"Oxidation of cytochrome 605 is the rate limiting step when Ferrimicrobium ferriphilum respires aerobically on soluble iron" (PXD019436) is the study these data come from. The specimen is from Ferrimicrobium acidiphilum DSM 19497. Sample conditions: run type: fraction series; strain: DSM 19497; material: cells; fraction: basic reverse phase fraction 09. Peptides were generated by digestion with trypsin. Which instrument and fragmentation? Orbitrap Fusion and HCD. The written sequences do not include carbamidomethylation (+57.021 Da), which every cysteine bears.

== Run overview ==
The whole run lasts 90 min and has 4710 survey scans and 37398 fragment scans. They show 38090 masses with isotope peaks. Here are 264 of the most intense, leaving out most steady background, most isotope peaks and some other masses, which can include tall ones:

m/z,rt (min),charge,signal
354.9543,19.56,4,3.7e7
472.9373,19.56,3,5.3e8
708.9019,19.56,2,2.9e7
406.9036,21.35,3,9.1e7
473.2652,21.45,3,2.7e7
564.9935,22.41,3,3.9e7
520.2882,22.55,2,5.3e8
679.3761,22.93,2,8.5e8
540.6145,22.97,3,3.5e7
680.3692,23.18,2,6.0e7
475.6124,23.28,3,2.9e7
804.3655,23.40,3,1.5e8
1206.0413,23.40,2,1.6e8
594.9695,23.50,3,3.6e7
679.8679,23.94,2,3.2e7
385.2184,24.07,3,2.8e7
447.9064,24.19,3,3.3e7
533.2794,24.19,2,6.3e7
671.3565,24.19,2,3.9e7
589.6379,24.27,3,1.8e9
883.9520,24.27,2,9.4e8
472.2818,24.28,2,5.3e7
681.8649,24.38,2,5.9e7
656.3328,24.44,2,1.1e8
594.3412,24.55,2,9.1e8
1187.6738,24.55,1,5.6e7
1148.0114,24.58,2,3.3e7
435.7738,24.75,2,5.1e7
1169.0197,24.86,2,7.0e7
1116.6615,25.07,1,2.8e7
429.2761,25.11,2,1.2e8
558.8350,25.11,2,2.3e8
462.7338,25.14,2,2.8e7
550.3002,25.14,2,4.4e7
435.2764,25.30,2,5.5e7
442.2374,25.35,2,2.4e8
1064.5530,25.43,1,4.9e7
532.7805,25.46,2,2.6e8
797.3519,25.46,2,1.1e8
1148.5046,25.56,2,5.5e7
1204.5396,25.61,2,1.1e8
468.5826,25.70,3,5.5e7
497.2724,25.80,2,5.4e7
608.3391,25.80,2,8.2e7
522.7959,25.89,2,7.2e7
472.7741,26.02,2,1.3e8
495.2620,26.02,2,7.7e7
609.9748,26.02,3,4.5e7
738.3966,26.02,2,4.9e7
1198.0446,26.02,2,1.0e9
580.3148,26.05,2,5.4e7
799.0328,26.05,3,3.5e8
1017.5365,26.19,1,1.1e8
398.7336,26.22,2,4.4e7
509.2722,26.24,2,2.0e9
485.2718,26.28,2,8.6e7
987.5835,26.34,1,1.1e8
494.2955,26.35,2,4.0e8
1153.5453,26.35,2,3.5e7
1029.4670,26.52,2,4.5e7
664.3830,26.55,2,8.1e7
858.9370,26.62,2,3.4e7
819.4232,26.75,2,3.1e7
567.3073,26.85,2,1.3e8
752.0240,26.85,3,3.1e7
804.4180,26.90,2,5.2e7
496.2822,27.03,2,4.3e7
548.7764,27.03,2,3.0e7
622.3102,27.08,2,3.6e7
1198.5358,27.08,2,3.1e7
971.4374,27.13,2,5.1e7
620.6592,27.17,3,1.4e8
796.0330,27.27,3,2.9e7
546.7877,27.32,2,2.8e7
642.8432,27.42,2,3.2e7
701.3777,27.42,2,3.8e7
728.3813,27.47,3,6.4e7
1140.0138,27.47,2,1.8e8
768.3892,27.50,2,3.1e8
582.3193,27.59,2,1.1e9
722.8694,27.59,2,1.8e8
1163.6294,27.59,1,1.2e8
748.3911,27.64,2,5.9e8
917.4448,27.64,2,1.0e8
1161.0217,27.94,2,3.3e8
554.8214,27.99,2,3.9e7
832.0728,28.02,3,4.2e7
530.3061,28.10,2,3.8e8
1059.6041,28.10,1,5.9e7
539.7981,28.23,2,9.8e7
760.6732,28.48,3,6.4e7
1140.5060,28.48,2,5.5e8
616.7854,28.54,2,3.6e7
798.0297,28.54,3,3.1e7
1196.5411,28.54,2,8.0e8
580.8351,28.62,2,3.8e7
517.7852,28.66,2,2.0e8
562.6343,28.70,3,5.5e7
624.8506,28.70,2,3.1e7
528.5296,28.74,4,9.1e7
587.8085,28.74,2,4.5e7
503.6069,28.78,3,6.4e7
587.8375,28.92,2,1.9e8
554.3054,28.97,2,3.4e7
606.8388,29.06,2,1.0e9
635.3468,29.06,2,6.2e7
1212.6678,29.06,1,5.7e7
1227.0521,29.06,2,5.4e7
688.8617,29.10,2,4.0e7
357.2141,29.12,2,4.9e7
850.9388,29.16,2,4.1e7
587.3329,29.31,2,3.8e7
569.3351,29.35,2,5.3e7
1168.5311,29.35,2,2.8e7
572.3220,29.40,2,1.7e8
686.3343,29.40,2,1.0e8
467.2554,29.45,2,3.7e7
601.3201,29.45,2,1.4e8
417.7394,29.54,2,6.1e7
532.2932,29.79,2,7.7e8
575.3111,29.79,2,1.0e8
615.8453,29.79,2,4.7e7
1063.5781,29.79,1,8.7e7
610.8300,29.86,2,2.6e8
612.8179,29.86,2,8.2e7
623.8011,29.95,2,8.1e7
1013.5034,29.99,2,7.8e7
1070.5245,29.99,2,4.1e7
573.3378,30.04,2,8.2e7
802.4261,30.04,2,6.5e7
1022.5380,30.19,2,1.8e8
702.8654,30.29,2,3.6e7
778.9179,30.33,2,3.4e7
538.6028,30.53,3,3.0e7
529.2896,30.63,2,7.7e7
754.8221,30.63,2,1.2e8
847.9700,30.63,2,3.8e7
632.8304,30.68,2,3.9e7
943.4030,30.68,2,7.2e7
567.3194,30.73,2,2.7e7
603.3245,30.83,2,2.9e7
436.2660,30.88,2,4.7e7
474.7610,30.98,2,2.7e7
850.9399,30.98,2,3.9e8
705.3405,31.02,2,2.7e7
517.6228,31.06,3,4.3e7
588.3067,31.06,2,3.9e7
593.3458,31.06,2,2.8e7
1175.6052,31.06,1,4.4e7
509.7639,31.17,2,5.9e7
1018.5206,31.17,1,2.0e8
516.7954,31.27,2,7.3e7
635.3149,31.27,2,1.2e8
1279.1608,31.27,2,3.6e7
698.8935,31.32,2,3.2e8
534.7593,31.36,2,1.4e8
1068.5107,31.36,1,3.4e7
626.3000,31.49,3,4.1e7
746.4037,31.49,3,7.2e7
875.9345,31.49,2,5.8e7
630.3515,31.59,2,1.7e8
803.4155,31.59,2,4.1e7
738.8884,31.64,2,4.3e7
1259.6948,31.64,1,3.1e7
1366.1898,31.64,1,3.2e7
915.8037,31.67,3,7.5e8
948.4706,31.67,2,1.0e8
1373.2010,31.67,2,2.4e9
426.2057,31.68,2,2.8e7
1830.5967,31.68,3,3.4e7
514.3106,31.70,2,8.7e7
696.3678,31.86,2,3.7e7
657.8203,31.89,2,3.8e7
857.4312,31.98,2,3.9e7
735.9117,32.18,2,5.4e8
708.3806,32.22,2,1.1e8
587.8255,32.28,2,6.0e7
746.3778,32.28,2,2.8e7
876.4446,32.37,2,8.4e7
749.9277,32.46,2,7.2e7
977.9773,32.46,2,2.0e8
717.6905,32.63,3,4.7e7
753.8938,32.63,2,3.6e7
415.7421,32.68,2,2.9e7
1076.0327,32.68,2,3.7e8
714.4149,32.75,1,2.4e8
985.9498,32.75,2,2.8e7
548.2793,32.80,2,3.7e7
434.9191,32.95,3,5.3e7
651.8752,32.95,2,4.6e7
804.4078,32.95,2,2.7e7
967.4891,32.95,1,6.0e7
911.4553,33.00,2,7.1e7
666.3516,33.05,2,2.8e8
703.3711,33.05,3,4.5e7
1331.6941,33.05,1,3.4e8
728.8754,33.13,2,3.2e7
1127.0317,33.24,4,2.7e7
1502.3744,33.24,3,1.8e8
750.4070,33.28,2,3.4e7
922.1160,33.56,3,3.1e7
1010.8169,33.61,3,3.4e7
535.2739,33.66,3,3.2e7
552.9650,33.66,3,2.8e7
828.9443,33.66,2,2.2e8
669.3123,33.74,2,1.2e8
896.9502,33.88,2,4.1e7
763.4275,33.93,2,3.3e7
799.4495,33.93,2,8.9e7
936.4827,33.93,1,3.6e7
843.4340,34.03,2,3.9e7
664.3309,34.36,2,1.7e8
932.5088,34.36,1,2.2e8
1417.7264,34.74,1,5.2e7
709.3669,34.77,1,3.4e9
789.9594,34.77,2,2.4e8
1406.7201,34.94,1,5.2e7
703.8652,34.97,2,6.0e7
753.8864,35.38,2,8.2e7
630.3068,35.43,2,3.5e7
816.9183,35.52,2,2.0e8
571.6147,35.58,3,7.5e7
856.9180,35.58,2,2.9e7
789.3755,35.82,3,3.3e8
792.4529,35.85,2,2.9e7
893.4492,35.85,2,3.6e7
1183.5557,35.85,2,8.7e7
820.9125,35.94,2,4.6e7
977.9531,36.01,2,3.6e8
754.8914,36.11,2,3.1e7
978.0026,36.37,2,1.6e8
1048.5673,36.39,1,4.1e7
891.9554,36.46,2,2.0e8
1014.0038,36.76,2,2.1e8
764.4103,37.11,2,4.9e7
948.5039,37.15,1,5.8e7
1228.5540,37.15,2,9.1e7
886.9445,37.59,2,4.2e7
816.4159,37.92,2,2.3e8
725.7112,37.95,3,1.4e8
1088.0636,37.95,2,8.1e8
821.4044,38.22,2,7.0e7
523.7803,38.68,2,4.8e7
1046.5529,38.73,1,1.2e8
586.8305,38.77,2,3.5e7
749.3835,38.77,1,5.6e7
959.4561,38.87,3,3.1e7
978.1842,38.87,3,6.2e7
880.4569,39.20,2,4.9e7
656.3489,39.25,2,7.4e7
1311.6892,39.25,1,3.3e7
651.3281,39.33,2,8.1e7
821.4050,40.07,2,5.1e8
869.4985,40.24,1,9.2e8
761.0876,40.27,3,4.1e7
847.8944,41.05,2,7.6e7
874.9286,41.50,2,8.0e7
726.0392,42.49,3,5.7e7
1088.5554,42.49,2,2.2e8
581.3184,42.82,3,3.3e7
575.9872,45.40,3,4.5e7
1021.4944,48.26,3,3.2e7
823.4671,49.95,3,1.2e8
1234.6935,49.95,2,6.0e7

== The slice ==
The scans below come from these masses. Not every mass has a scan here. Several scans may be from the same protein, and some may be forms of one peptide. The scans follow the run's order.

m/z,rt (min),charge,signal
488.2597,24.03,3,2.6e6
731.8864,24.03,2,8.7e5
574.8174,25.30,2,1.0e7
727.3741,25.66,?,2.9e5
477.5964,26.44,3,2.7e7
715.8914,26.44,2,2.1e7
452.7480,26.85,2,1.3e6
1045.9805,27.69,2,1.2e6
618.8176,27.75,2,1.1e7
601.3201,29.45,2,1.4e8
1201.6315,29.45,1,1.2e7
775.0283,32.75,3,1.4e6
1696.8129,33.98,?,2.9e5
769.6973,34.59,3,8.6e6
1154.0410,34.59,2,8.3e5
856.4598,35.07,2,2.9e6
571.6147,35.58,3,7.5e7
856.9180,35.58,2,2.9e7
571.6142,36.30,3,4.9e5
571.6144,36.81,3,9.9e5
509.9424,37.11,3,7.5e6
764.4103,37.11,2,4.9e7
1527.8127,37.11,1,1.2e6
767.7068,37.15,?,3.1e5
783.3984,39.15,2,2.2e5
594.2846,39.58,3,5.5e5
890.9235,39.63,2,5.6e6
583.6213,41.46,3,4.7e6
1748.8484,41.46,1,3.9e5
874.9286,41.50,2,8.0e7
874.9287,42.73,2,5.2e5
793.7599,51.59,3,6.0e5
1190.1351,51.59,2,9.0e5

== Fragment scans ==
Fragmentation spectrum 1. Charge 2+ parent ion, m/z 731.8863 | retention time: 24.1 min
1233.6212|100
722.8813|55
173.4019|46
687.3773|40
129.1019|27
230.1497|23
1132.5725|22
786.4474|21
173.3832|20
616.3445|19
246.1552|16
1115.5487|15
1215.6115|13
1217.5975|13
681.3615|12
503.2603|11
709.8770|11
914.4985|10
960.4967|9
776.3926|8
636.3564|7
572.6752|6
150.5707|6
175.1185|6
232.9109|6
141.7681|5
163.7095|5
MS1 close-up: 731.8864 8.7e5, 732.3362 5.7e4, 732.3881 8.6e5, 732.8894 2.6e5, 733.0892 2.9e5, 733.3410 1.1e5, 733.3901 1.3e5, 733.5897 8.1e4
Assignments: 175.1185 y1 | 230.1497 b2 | 246.1552 y2 | 503.2603 y4 | 616.3445 y5 | 681.3615 y11^2 | 687.3773 y6 | 722.8813 precursor-H2O^2 | 776.3926 b6 | 786.4474 y7 | 914.4985 y8 | 1115.5487 y9-NH3 | 1132.5725 y9 | 1215.6115 y10-H2O | 1233.6212 y10
Peptide call: TKTW[Dioxidation]QVALQEAR
Assignment confidence: 0.90

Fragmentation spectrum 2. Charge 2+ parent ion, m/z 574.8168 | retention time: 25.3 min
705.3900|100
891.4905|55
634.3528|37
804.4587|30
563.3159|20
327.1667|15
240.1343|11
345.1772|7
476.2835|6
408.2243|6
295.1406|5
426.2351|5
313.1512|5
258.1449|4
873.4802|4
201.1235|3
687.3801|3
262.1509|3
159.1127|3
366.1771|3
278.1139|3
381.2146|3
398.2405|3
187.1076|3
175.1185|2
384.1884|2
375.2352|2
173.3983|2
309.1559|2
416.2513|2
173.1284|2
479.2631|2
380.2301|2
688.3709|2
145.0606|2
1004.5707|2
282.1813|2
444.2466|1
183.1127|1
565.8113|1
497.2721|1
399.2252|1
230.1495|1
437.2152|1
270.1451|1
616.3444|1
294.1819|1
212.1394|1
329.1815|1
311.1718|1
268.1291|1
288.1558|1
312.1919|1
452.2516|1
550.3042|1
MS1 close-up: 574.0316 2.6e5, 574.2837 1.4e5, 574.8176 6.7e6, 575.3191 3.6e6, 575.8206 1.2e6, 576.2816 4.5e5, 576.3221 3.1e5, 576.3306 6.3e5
Assignments: 145.0606 b2 | 159.1127 int(SV-CO) | 173.1284 int(SI-CO) | 175.1185 y1 | 183.1127 int(SI-H2O) | 187.1076 int(SV) | 201.1235 int(SI) | 230.1495 a3 | 240.1343 b3-H2O | 258.1449 b3 | 262.1509 y2 | 270.1451 int(SIS-H2O) | 288.1558 int(SIS) | 327.1667 b4-H2O | 329.1815 int(SVAA) | 345.1772 b4 | 375.2352 y3 | 416.2513 a5 | 426.2351 b5-H2O | 444.2466 b5 | 476.2835 y4 | 497.2721 b6-H2O | 563.3159 y5 | 565.8113 precursor-H2O^2 | 616.3444 y6-H2O | 634.3528 y6 | 687.3801 y7-H2O | 705.3900 y7 | 804.4587 y8 | 873.4802 y9-H2O | 891.4905 y9 | 1004.5707 y10
Peptide call: GSISVAASTLSR
Assignment confidence: 0.99

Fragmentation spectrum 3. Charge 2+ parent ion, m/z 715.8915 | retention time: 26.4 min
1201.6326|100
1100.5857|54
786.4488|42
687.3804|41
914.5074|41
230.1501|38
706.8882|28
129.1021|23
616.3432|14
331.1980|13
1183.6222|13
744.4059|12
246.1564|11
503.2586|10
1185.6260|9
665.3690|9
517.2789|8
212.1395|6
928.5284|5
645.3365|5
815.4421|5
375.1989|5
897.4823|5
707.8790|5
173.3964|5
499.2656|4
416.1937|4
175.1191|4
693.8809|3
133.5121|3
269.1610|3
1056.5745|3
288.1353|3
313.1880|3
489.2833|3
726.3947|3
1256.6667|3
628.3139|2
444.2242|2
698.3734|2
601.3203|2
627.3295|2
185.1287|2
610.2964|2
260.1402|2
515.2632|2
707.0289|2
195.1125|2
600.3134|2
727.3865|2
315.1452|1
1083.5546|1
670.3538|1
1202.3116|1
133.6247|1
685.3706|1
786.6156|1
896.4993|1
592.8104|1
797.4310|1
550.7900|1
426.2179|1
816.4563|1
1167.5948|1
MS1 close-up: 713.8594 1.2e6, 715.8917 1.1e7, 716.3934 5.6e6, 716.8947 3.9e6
Against scan 1, the neutral mass is about 31.99 Da lighter. Recurring here: that scan's b2, y1, y2, y4, y5, y6, y7 and y8. Moved by the same mass, divided by the ion's charge: that scan's b6 to 744.4059, y9 to 1100.5857, y10 to 1201.6326, y11^2 to 665.3690.
Assignments: 175.1191 y1 | 185.1287 int(AL) | 212.1395 b2-H2O | 230.1501 b2 | 246.1564 y2 | 260.1402 int(TW-CO) | 288.1353 int(TW) | 313.1880 b3-H2O | 315.1452 int(WQ) | 331.1980 b3 | 375.1989 y3 | 416.1937 int(TWQ) | 489.2833 a4 | 499.2656 b4-H2O | 503.2586 y4 | 515.2632 int(TWQV) | 517.2789 b4 | 592.8104 y10-NH3^2 | 601.3203 y10^2 | 616.3432 y5 | 627.3295 b5-H2O | 628.3139 b5-NH3 | 645.3365 b5 | 665.3690 y11^2 | 670.3538 y6-NH3 | 687.3804 y6 | 706.8882 precursor-H2O^2 | 726.3947 b6-H2O | 744.4059 b6 | 786.4488 y7 | 797.4310 b7-H2O | 815.4421 b7 | 896.4993 y8-H2O | 897.4823 y8-NH3 | 914.5074 y8 | 928.5284 b8 | 1083.5546 y9-NH3 | 1100.5857 y9 | 1183.6222 y10-H2O | 1185.6260 b10 | 1201.6326 y10 | 1256.6667 b11
Peptide call: TKTWQVALQEAR
Assignment confidence: 0.99

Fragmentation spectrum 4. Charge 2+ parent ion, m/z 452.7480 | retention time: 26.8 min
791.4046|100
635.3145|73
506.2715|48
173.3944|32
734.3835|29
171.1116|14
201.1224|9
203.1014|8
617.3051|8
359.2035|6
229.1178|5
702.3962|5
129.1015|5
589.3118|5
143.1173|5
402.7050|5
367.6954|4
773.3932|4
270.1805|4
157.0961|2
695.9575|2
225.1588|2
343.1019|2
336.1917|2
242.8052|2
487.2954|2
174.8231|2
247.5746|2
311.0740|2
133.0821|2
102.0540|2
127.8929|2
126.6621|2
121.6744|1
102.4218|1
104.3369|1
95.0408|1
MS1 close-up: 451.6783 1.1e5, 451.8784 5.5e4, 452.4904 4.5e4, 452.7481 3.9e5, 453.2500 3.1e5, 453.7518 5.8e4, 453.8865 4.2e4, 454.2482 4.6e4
Assignments: 102.0540 immonium E | 129.1015 int(GV-CO) | 143.1173 a2 | 157.0961 int(GV) | 171.1116 b2 | 201.1224 int(VE-CO) | 203.1014 y2 | 229.1178 int(VE) | 270.1805 b3 | 359.2035 y3 | 367.6954 y6^2 | 506.2715 y4 | 617.3051 y5-H2O | 635.3145 y5 | 702.3962 b6 | 734.3835 y6 | 773.3932 y7-H2O | 791.4046 y7
Peptide call: LGVEFRPS
Assignment confidence: 0.99

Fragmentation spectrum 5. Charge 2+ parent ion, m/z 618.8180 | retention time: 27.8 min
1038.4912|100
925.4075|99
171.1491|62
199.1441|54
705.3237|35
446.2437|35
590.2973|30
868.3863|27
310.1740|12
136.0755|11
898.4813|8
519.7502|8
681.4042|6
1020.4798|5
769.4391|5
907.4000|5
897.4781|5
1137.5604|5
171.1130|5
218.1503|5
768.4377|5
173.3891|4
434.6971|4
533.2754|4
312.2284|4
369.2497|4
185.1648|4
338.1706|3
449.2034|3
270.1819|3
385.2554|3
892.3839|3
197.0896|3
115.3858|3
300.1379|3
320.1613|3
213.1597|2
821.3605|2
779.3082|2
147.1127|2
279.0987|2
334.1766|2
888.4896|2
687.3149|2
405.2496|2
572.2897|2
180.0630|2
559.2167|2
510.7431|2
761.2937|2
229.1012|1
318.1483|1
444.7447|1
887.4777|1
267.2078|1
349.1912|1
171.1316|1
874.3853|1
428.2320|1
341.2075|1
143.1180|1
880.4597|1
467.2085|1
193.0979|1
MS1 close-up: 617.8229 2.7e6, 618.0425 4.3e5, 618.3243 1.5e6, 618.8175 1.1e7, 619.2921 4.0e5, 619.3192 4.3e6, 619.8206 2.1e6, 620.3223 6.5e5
Assignments: 136.0755 immonium Y | 143.1180 int(LG-CO) | 147.1127 y1 | 171.1130 int(LG) | 171.1491 a2 | 185.1648 int(VL-CO) | 199.1441 b2 | 213.1597 int(VL) | 218.1503 y2 | 229.1012 int(PM) | 270.1819 int(VLG) | 279.0987 int(YD) | 300.1379 int(PMA) | 312.2284 b3 | 334.1766 int(LGY) | 349.1912 y3 | 369.2497 b4 | 428.2320 y4-H2O | 434.6971 y8^2 | 446.2437 y4 | 449.2034 int(LGYD) | 510.7431 y10-H2O^2 | 519.7502 y10^2 | 533.2754 y5 | 572.2897 y6-H2O | 590.2973 y6 | 687.3149 y7-H2O | 705.3237 y7 | 868.3863 y8 | 907.4000 y9-H2O | 925.4075 y9 | 1020.4798 y10-H2O | 1038.4912 y10 | 1137.5604 y11
Peptide call: VVLGYDGSPMAK
Assignment confidence: 0.99

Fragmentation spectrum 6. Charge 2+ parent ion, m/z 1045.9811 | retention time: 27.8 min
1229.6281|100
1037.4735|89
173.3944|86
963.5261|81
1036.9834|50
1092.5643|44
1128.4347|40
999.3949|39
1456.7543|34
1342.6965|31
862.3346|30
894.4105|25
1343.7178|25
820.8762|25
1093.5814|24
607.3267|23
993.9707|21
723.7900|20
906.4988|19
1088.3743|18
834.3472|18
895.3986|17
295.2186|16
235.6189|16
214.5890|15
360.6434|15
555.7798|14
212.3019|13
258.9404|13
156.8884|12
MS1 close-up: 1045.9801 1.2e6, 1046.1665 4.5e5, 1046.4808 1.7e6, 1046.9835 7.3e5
Assignments: 820.8762 b15^2 | 862.3346 b8 | 894.4105 b16^2 | 906.4988 y8 | 963.5261 y9 | 999.3949 b9 | 1036.9834 precursor-H2O^2 | 1037.4735 precursor-NH3^2 | 1092.5643 y10 | 1128.4347 b10 | 1229.6281 y11 | 1456.7543 y13
Peptide call: SGNSCENIHEGSVIRFPTS
Assignment confidence: 0.99

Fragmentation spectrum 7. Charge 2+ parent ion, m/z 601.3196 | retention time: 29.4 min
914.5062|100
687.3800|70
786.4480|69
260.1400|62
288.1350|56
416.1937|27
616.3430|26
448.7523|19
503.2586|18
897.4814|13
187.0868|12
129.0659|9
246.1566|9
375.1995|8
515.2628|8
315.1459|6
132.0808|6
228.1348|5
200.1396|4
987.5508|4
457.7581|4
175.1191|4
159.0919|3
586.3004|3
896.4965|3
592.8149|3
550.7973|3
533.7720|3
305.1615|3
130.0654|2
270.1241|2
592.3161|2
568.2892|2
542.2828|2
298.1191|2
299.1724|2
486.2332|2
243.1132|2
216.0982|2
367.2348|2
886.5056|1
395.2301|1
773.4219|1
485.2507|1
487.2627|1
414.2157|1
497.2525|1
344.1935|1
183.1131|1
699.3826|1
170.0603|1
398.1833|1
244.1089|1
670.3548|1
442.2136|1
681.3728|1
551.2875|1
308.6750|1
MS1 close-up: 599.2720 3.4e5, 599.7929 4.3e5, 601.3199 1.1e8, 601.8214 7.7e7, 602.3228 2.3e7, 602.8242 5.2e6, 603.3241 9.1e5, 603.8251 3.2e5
Against scan 3, this peptide measures about 229.14 Da lighter. Recurring here: scan 3's y1, y2, y3, y4, y5, y6, y7 and y8. Shifted by that mass: scan 3's b4 to 288.1350 (b2 here), b5 to 416.1937 (b3 here), b6 to 515.2628 (b4 here), b7 to 586.3004 (b5 here), b8 to 699.3826 (b6 here).
Assignments: 159.0919 immonium W | 175.1191 y1 | 200.1396 int(QV-CO) | 228.1348 int(QV) | 246.1566 y2 | 260.1400 a2 | 270.1241 b2-H2O | 288.1350 b2 | 299.1724 int(QVA) | 308.6750 y5^2 | 315.1459 int(WQ) | 344.1935 y6^2 | 375.1995 y3 | 398.1833 b3-H2O | 414.2157 int(WQV) | 416.1937 b3 | 448.7523 y8-H2O^2 | 457.7581 y8^2 | 485.2507 y4-H2O | 486.2332 y4-NH3 | 497.2525 b4-H2O | 503.2586 y4 | 515.2628 b4 | 542.2828 y9-NH3^2 | 550.7973 y9^2 | 568.2892 b5-H2O | 586.3004 b5 | 592.3161 precursor-H2O^2 | 616.3430 y5 | 670.3548 y6-NH3 | 681.3728 b6-H2O | 687.3800 y6 | 699.3826 b6 | 786.4480 y7 | 896.4965 y8-H2O | 897.4814 y8-NH3 | 914.5062 y8
Peptide call: TWQVALQEAR
Assignment confidence: 0.99

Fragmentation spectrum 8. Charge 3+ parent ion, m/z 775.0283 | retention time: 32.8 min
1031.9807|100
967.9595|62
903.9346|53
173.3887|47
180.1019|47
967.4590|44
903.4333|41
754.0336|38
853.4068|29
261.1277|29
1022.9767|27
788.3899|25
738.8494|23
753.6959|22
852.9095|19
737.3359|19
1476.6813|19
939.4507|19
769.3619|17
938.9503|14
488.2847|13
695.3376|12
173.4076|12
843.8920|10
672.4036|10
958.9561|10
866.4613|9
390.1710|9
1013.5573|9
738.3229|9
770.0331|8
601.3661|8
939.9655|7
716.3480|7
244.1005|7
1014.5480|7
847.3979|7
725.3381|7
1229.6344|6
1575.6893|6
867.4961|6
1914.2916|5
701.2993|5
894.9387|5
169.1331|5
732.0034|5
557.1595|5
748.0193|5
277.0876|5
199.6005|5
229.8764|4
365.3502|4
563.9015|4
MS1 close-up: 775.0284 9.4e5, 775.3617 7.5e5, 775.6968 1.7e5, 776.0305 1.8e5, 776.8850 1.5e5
Assignments: 261.1277 b2 | 277.0876 int(M[Oxidation]E) | 390.1710 b3 | 488.2847 y4 | 601.3661 y5 | 672.4036 y6 | 695.3376 y12^2 | 737.3359 y20^3 | 738.8494 y13^2 | 753.6959 precursor-CH4SO^3 | 754.0336 precursor-CH4SO^3 13C | 769.3619 precursor-NH3^3 | 788.3899 y14^2 | 843.8920 y15-H2O^2 | 847.3979 b8 | 852.9095 y15^2 | 853.4068 y15^2 13C | 903.4333 y16^2 | 903.9346 y16^2 13C | 938.9503 y17^2 | 939.4507 y17^2 13C | 958.9561 y18-NH3^2 | 967.4590 y18^2 | 967.9595 y18^2 13C | 1013.5573 y9 | 1022.9767 y19-H2O^2 | 1031.9807 y19^2 | 1229.6344 y11 | 1476.6813 y13
Peptide call: LM[Oxidation]EGATEVSCSEFGHAIAERI
Assignment confidence: 0.99

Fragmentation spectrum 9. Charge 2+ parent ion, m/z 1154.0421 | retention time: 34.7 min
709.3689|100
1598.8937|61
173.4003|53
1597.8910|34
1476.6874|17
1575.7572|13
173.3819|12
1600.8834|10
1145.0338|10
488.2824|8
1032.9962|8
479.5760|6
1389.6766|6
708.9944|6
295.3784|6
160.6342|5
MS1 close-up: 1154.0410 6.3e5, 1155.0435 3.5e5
Assignments: 488.2824 y4 | 1145.0338 precursor-H2O^2 | 1389.6766 y12 | 1476.6874 y13 | 1575.7572 y14
Peptide call: LMEGATEVSCSEFGHAIAERI
Assignment confidence: 0.60

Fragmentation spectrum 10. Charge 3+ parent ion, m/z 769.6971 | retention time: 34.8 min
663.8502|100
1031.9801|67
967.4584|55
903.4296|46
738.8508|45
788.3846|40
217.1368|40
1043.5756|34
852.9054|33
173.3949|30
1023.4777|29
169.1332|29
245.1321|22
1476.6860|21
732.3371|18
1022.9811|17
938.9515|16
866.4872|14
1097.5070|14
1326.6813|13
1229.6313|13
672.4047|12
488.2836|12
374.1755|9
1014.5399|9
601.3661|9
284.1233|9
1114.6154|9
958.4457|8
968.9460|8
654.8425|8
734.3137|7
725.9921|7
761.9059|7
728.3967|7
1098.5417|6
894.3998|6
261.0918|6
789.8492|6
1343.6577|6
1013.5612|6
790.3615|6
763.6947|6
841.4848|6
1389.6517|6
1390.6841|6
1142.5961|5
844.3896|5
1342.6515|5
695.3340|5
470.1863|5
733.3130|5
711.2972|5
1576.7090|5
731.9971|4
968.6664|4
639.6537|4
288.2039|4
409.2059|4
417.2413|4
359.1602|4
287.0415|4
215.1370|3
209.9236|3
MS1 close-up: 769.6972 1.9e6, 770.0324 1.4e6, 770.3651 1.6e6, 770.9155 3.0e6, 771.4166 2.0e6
Relative to scan 8, this peptide measures about 15.99 Da lighter. Shared peaks include scan 8's y13, y13^2, y14^2, y15^2, y16^2, y17^2, y18^2 and y19^2. Shifted by that mass: scan 8's b2 to 245.1321, b3 to 374.1755.
Assignments: 217.1368 a2 | 245.1321 b2 | 261.0918 int(ME) | 288.2039 y2 | 374.1755 b3 | 488.2836 y4 | 601.3661 y5 | 672.4047 y6 | 695.3340 y12^2 | 738.8508 y13^2 | 763.6947 precursor-H2O^3 | 788.3846 y14^2 | 844.3896 y15-NH3^2 | 852.9054 y15^2 | 866.4872 y8 | 903.4296 y16^2 | 938.9515 y17^2 | 958.4457 y18-H2O^2 | 967.4584 y18^2 | 1013.5612 y9 | 1022.9811 y19-H2O^2 | 1023.4777 y19-H2O^2 13C | 1031.9801 y19^2 | 1097.5070 y20^2 | 1142.5961 y10 | 1229.6313 y11 | 1389.6517 y12 | 1476.6860 y13
Peptide call: LMEGATEVSCSEFGHAIAERI
Assignment confidence: 0.99

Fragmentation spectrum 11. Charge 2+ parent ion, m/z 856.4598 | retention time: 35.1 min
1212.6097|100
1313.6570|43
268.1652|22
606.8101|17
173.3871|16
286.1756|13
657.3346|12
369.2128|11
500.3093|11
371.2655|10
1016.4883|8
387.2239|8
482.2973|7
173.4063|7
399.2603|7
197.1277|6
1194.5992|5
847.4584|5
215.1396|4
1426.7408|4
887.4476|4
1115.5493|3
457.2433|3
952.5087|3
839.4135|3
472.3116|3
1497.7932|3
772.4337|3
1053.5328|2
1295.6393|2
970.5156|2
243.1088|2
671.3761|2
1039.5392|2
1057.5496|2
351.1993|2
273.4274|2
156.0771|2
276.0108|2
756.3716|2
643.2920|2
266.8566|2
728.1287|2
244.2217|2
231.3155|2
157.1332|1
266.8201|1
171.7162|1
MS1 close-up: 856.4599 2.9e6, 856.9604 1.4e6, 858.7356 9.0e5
Assignments: 156.0771 y1 | 197.1277 b2-H2O | 215.1396 b2 | 243.1088 y2 | 268.1652 b3-H2O | 286.1756 b3 | 371.2655 a4 | 387.2239 int(TAIT) | 399.2603 b4 | 457.2433 y4 | 472.3116 a5 | 482.2973 b5-H2O | 500.3093 b5 | 606.8101 y11^2 | 643.2920 int(PVEDTT) | 657.3346 y12^2 | 671.3761 y6 | 847.4584 precursor-H2O^2 | 887.4476 y8 | 1016.4883 y9 | 1115.5493 y10 | 1194.5992 y11-H2O | 1212.6097 y11 | 1295.6393 y12-H2O | 1313.6570 y12 | 1426.7408 y13 | 1497.7932 y14
Peptide call: LTAITPVEDTTLTLSH
Assignment confidence: 0.99

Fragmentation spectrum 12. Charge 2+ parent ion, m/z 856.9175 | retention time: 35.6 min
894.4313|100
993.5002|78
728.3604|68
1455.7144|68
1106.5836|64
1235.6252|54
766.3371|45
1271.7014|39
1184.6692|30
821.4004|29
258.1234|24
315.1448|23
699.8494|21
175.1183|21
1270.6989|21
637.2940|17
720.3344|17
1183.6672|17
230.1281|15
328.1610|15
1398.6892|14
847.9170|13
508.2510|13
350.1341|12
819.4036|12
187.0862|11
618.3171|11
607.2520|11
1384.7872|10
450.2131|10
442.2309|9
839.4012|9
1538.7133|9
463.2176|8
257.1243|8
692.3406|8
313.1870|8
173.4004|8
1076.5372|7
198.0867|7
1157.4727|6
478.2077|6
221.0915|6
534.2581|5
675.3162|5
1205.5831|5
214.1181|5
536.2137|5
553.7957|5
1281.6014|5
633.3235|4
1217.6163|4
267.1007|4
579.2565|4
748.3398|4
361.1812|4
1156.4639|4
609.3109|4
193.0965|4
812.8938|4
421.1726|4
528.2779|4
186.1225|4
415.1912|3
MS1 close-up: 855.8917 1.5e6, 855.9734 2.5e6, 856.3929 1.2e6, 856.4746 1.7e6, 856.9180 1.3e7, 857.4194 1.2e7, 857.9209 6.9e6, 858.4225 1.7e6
Assignments: 175.1183 y1 | 193.0965 int(GY-CO) | 221.0915 int(GY) | 230.1281 a2 | 258.1234 b2 | 315.1448 b3 | 350.1341 int(GYE) | 361.1812 y3 | 450.2131 a4 | 463.2176 int(GYEL) | 478.2077 b4 | 508.2510 y4 | 534.2581 int(KEEF) | 536.2137 int(WGYE) | 553.7957 y9^2 | 579.2565 a5 | 607.2520 b5 | 609.3109 y10-H2O^2 | 618.3171 y10^2 | 637.2940 y5 | 692.3406 a6 | 699.8494 y11^2 | 720.3344 b6 | 728.3604 y12^2 | 766.3371 y6 | 819.4036 b7 | 821.4004 y13^2 | 847.9170 precursor-H2O^2 | 894.4313 y7 | 993.5002 y8 | 1076.5372 b9 | 1106.5836 y9 | 1205.5831 b10 | 1217.6163 y10-H2O | 1235.6252 y10 | 1398.6892 y11 | 1455.7144 y12 | 1538.7133 b13
Peptide call: AWGYELVKEEFADR
Assignment confidence: 0.99
Probable co-eluting peptide: GAQAISPEVLETAGVIR, charge 2, m/z 855.97; its peaks: 257.1243 b3 | 328.1610 b4 | 528.2779 b6 | 1183.6672 y11 | 1270.6989 y12

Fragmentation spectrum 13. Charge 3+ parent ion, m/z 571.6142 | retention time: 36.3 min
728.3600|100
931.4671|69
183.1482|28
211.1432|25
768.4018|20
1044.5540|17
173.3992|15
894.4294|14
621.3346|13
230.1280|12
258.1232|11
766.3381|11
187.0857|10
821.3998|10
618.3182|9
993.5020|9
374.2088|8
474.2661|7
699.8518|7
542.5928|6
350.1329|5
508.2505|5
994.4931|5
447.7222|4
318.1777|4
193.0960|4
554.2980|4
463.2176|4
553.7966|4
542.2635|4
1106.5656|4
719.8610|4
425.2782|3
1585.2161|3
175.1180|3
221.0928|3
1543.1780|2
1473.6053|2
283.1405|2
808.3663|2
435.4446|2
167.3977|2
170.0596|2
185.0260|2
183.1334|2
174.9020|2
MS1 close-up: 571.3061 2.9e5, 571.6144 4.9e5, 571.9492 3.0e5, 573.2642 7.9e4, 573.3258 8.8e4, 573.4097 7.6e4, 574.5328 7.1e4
The same neutral mass as scan 12, at another charge. Recurring here: scan 12's y6, y7, y8, y9^2, y10^2, y11^2, y12^2 and y13^2.
Assignments: 175.1180 y1 | 193.0960 int(GY-CO) | 221.0928 int(GY) | 230.1280 a2 | 258.1232 b2 | 350.1329 int(GYE) | 447.7222 y7^2 | 463.2176 int(GYEL) | 508.2505 y4 | 553.7966 y9^2 | 554.2980 y9^2 13C | 618.3182 y10^2 | 699.8518 y11^2 | 728.3600 y12^2 | 766.3381 y6 | 821.3998 y13^2 | 894.4294 y7 | 993.5020 y8
Peptide call: AWGYELVKEEFADR
Assignment confidence: 0.99

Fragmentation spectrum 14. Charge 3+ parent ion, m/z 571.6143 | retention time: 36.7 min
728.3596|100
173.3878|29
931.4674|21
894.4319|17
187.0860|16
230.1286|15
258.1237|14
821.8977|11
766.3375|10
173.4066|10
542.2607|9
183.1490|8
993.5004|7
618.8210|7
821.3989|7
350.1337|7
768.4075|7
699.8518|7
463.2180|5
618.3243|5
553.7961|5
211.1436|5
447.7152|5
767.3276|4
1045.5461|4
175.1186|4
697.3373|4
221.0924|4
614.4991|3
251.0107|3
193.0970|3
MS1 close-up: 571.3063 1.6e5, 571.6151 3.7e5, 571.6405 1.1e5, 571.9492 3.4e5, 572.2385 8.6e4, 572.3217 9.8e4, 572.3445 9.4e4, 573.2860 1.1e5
The same precursor as scan 13 and at about the same time. Recurring here: that scan's y6, y7, y7^2, y8, y9^2, y11^2, y12^2 and y13^2.
Assignments: 175.1186 y1 | 193.0970 int(GY-CO) | 221.0924 int(GY) | 230.1286 a2 | 258.1237 b2 | 350.1337 int(GYE) | 447.7152 y7^2 | 463.2180 int(GYEL) | 553.7961 y9^2 | 699.8518 y11^2 | 728.3596 y12^2 | 766.3375 y6 | 821.3989 y13^2 | 821.8977 y13^2 13C | 894.4319 y7 | 993.5004 y8
Peptide call: AWGYELVKEEFADR
Assignment confidence: 0.99

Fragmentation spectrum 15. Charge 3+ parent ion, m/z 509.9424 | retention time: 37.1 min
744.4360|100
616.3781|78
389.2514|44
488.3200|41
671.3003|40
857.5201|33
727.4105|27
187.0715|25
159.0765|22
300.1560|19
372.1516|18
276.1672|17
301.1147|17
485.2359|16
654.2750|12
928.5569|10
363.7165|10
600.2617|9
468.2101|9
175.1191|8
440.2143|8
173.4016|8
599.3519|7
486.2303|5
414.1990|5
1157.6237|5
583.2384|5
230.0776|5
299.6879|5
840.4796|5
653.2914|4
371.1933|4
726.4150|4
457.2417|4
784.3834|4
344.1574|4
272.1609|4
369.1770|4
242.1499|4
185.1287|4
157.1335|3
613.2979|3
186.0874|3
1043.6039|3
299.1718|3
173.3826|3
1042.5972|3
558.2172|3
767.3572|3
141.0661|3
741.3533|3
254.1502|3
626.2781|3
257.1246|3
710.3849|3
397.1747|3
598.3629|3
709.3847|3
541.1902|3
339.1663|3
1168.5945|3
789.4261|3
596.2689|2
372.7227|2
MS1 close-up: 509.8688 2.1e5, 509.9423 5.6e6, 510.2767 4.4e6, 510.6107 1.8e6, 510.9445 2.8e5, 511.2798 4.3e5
Assignments: 157.1335 int(AI-CO) | 159.0765 a2 | 175.1191 y1 | 185.1287 int(AI) | 186.0874 int(NA) | 187.0715 b2 | 230.0776 int(DN) | 242.1499 int(LQ) | 257.1246 int(QQ) | 272.1609 a3 | 276.1672 y2 | 299.1718 int(NAL) | 299.6879 y5-H2O^2 | 300.1560 b3 | 301.1147 int(ADN) | 363.7165 y6-H2O^2 | 371.1933 b4 | 372.1516 int(ADNA) | 372.7227 y6^2 | 389.2514 y3 | 414.1990 int(IADN) | 468.2101 b5-H2O | 488.3200 y4 | 583.2384 b6-NH3 | 598.3629 y5-H2O | 599.3519 y5-NH3 | 600.2617 b6 | 616.3781 y5 | 653.2914 b7-H2O | 654.2750 b7-NH3 | 671.3003 b7 | 727.4105 y6-NH3 | 744.4360 y6 | 767.3572 b8-NH3 | 784.3834 b8 | 857.5201 y7 | 928.5569 y8 | 1042.5972 y9 | 1043.6039 y9 13C | 1157.6237 y10
Peptide call: DAIADNALQQVLTR
Assignment confidence: 0.99

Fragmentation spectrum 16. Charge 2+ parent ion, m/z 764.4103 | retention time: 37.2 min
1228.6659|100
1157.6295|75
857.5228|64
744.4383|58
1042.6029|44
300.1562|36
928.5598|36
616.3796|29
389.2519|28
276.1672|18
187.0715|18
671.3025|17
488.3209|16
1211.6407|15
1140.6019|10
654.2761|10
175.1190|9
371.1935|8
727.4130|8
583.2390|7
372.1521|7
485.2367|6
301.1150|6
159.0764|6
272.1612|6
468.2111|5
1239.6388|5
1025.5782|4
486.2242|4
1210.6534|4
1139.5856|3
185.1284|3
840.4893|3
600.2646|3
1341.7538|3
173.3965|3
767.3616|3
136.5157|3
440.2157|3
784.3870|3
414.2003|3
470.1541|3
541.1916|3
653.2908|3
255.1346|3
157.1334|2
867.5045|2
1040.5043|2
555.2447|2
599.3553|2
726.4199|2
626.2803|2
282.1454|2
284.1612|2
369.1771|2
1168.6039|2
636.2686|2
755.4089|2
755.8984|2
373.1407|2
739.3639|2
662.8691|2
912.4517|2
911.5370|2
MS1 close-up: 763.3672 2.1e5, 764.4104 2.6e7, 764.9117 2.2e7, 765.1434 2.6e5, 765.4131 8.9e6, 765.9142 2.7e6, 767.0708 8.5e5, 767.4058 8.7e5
The same neutral mass as scan 15, at another charge and at about the same time. Shared peaks include scan 15's y3, y4, y5, y6, y7, y8, y9 and y10.
Assignments: 157.1334 int(AI-CO) | 159.0764 a2 | 175.1190 y1 | 185.1284 int(AI) | 187.0715 b2 | 272.1612 a3 | 276.1672 y2 | 282.1454 b3-H2O | 300.1562 b3 | 301.1150 int(ADN) | 371.1935 b4 | 372.1521 int(ADNA) | 389.2519 y3 | 414.2003 int(IADN) | 468.2111 b5-H2O | 486.2242 b5 | 488.3209 y4 | 583.2390 b6-NH3 | 599.3553 y5-NH3 | 600.2646 b6 | 616.3796 y5 | 653.2908 b7-H2O | 654.2761 b7-NH3 | 662.8691 y12-NH3^2 | 671.3025 b7 | 727.4130 y6-NH3 | 744.4383 y6 | 755.4089 precursor-H2O^2 | 755.8984 precursor-NH3^2 | 767.3616 b8-NH3 | 784.3870 b8 | 840.4893 y7-NH3 | 857.5228 y7 | 911.5370 y8-NH3 | 912.4517 b9 | 928.5598 y8 | 1025.5782 y9-NH3 | 1040.5043 b10 | 1042.6029 y9 | 1140.6019 y10-NH3 | 1157.6295 y10 | 1210.6534 y11-H2O | 1211.6407 y11-NH3 | 1228.6659 y11 | 1341.7538 y12
Peptide call: DAIADNALQQVLTR
Assignment confidence: 0.99

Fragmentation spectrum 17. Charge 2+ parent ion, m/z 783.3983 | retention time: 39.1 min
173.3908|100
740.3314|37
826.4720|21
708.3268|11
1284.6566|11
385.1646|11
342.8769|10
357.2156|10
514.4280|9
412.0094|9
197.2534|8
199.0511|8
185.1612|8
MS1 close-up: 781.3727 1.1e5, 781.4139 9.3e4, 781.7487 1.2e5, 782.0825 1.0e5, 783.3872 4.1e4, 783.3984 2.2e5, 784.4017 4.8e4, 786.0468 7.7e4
Assignments: 357.2156 b4 | 740.3314 y7 | 826.4720 b8
Peptide call: TAALLEQVPGM[Oxidation]TTAF
Assignment confidence: 0.30
Other possibilities: TAALLEQVP[Oxidation]GMTTAF, probability 0.30
The doubt is over which residue is modified.

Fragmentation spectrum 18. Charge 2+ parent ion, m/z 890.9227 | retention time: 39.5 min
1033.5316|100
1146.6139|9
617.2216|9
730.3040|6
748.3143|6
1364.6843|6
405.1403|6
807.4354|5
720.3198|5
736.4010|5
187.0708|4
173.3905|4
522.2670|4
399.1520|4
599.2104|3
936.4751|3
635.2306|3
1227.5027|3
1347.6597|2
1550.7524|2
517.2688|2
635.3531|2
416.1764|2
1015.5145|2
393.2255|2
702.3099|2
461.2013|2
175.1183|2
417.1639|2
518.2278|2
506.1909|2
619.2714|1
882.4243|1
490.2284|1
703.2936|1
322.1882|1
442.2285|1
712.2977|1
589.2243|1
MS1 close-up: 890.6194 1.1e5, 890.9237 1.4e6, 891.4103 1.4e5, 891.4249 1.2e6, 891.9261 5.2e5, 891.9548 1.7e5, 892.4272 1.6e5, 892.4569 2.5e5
Assignments: 175.1183 y1 | 187.0708 int(GE) | 322.1882 y2 | 393.2255 y3 | 399.1520 b4-H2O | 405.1403 int(GEW[Dioxidation]) | 417.1639 b4 | 461.2013 int(EW[Dioxidation]L) | 506.1909 int(TGEW[Dioxidation]) | 517.2688 y9^2 | 518.2278 int(GEW[Dioxidation]L) | 522.2670 y4 | 617.2216 b5-H2O | 635.2306 b5 | 635.3531 y5 | 720.3198 a6 | 730.3040 b6-H2O | 736.4010 y6 | 748.3143 b6 | 807.4354 y7 | 936.4751 y8 | 1015.5145 y9-H2O | 1033.5316 y9 | 1146.6139 y10 | 1347.6597 y11-NH3 | 1364.6843 y11 | 1550.7524 y13
Peptide call: ETGEW[Dioxidation]LPEATIEAFR
Assignment confidence: 0.90

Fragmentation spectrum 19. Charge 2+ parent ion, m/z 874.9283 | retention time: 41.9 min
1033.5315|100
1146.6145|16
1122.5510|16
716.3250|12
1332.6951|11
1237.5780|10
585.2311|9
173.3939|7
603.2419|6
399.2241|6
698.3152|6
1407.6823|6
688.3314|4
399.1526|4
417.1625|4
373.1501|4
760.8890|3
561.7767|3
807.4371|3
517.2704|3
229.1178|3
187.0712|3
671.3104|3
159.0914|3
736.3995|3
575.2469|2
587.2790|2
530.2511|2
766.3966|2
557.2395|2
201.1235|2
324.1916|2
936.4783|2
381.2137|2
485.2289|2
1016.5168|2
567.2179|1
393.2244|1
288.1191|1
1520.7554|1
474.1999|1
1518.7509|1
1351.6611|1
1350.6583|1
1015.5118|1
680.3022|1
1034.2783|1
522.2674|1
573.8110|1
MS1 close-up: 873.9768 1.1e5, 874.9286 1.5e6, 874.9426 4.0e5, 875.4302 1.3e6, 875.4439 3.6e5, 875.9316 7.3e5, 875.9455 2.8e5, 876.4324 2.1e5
Against scan 18, this peptide measures about 31.99 Da lighter. Shared peaks include that scan's y3, y4, y6, y7, y8, y9, y9^2 and y10. Moved by the same mass: scan 18's b5 to 603.2419, b6 to 716.3250, y11 to 1332.6951, y13 to 1518.7509.
Assignments: 159.0914 immonium W | 187.0712 int(GE) | 288.1191 b3 | 373.1501 int(GEW) | 393.2244 y3 | 399.1526 b4-H2O | 417.1625 b4 | 474.1999 int(TGEW) | 517.2704 y9^2 | 522.2674 y4 | 573.8110 y10^2 | 575.2469 a5 | 585.2311 b5-H2O | 603.2419 b5 | 688.3314 a6 | 698.3152 b6-H2O | 716.3250 b6 | 736.3995 y6 | 807.4371 y7 | 936.4783 y8 | 1015.5118 y9-H2O | 1016.5168 y9-H2O 13C | 1033.5315 y9 | 1146.6145 y10 | 1332.6951 y11 | 1518.7509 y13
Peptide call: ETGEWLPEATIEAFR
Assignment confidence: 0.99

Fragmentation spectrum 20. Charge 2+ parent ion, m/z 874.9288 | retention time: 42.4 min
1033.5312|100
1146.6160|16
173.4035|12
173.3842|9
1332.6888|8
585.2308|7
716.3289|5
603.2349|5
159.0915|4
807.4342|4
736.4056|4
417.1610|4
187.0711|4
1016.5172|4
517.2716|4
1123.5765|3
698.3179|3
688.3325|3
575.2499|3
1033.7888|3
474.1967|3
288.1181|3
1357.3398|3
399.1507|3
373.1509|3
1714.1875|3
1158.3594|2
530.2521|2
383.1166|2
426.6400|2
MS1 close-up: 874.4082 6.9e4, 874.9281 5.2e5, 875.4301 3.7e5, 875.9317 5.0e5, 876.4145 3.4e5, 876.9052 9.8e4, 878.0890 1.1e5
The same precursor as scan 19 and at about the same time. Recurring here: that scan's b5, b6, y6, y7, y9, y9^2, y10 and y11.
Assignments: 159.0915 immonium W | 187.0711 int(GE) | 288.1181 b3 | 373.1509 int(GEW) | 399.1507 b4-H2O | 417.1610 b4 | 474.1967 int(TGEW) | 517.2716 y9^2 | 575.2499 a5 | 585.2308 b5-H2O | 603.2349 b5 | 688.3325 a6 | 698.3179 b6-H2O | 716.3289 b6 | 736.4056 y6 | 807.4342 y7 | 1016.5172 y9-NH3 | 1033.5312 y9 | 1146.6160 y10 | 1332.6888 y11
Peptide call: ETGEWLPEATIEAFR
Assignment confidence: 0.90

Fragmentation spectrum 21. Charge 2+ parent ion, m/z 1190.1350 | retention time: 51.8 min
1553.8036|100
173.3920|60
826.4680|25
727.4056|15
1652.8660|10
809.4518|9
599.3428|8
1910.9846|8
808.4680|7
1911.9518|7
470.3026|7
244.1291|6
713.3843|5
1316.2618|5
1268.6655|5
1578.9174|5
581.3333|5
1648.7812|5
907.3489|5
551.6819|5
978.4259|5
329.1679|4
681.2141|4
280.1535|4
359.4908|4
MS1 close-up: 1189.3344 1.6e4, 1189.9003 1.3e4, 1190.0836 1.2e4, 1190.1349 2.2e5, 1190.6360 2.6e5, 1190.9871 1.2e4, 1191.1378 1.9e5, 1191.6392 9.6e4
Assignments: 244.1291 b3 | 470.3026 b5 | 581.3333 b6-H2O | 599.3428 b6 | 727.4056 b7 | 808.4680 b8-H2O | 809.4518 b8-NH3 | 826.4680 b8 | 1268.6655 y12 | 1553.8036 y15 | 1652.8660 y16
Peptide call: TAALLEQVPGMTTAFFSILSPGK
Assignment confidence: 0.90

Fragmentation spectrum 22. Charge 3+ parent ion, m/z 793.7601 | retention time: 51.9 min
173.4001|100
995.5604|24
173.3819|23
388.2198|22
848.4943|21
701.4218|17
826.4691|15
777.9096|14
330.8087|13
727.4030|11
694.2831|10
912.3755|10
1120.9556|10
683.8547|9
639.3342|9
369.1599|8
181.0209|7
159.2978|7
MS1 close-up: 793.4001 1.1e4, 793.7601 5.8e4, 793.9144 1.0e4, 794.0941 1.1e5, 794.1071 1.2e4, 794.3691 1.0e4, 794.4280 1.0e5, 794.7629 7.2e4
Assignments: 388.2198 y4 | 701.4218 y7 | 727.4030 b7 | 826.4691 b8 | 848.4943 y8 | 995.5604 y9
Peptide call: TAALLEQVPGMTTAFFSILSPGK
Assignment confidence: 0.90

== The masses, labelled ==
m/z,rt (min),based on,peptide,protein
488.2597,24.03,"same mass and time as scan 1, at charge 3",TKTW[Dioxidation]QVALQEAR,Aspartyl/asparaginyl beta-hydroxylase (A0A0D8FS92)
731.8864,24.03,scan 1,TKTW[Dioxidation]QVALQEAR,Aspartyl/asparaginyl beta-hydroxylase (A0A0D8FS92)
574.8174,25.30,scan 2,GSISVAASTLSR,Uncharacterized protein (A0A0D8FQY1)
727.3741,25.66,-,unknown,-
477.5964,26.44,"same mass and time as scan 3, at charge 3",TKTWQVALQEAR,Aspartyl/asparaginyl beta-hydroxylase (A0A0D8FS92)
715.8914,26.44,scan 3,TKTWQVALQEAR,Aspartyl/asparaginyl beta-hydroxylase (A0A0D8FS92)
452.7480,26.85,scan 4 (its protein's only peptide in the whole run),LGVEFRPS,mviN (rests on one peptide)
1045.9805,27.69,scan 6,SGNSCENIHEGSVIRFPTS,Uncharacterized protein (A0A0D8FQY1)
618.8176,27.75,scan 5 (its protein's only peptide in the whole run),VVLGYDGSPMAK,Universal stress proteinc (A0A0D8FUD6) (rests on one peptide)
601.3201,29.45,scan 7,TWQVALQEAR,Aspartyl/asparaginyl beta-hydroxylase (A0A0D8FS92)
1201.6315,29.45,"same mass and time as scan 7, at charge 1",TWQVALQEAR,Aspartyl/asparaginyl beta-hydroxylase (A0A0D8FS92)
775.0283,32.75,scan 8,LM[Oxidation]EGATEVSCSEFGHAIAERI,icd2
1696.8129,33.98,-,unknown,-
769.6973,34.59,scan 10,LMEGATEVSCSEFGHAIAERI,icd2
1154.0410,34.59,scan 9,LMEGATEVSCSEFGHAIAERI (uncertain),"icd2, if the peptide is right"
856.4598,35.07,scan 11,LTAITPVEDTTLTLSH,Uncharacterized protein (A0A0D8FQY1)
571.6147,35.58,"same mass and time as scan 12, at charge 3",AWGYELVKEEFADR,icd2
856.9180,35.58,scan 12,AWGYELVKEEFADR,icd2
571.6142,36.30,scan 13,AWGYELVKEEFADR,icd2
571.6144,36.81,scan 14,AWGYELVKEEFADR,icd2
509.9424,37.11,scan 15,DAIADNALQQVLTR,icd2
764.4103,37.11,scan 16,DAIADNALQQVLTR,icd2
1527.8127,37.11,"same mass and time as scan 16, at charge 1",DAIADNALQQVLTR,icd2
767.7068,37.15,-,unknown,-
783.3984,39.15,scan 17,TAALLEQVPGM[Oxidation]TTAF (only a guess),"Aspartyl/asparaginyl beta-hydroxylase (A0A0D8FS92), if the peptide is right"
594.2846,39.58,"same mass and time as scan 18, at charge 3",ETGEW[Dioxidation]LPEATIEAFR,icd2
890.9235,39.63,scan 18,ETGEW[Dioxidation]LPEATIEAFR,icd2
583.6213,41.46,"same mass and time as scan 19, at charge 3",ETGEWLPEATIEAFR,icd2
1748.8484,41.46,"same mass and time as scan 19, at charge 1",ETGEWLPEATIEAFR,icd2
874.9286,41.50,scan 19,ETGEWLPEATIEAFR,icd2
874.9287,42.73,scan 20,ETGEWLPEATIEAFR,icd2
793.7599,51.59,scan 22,TAALLEQVPGMTTAFFSILSPGK,Aspartyl/asparaginyl beta-hydroxylase (A0A0D8FS92)
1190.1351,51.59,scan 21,TAALLEQVPGMTTAFFSILSPGK,Aspartyl/asparaginyl beta-hydroxylase (A0A0D8FS92)

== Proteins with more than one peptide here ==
- Scans 1, 3, 7, 21 and 22: 3 peptides of Aspartyl/asparaginyl beta-hydroxylase (FEAC_21390, A0A0D8FS92). These scans cover residues 2-13 and 134-156 of its 271 residues. Scan 17 may belong here too.
- Scans 2, 6 and 11: 3 peptides of Uncharacterized protein (FEAC_25880, A0A0D8FQY1). These scans cover residues 273-288, 300-311 and 379-397 of its 397 residues.
- Scans 8, 10, 12, 13, 14, 15, 16, 18, 19 and 20: 4 peptides of Isocitrate dehydrogenase [NADP] (icd2, A0A0D8FUQ2). These scans cover residues 66-80, 227-240, 259-272 and 378-398 of its 398 residues. Scan 9 may belong here too.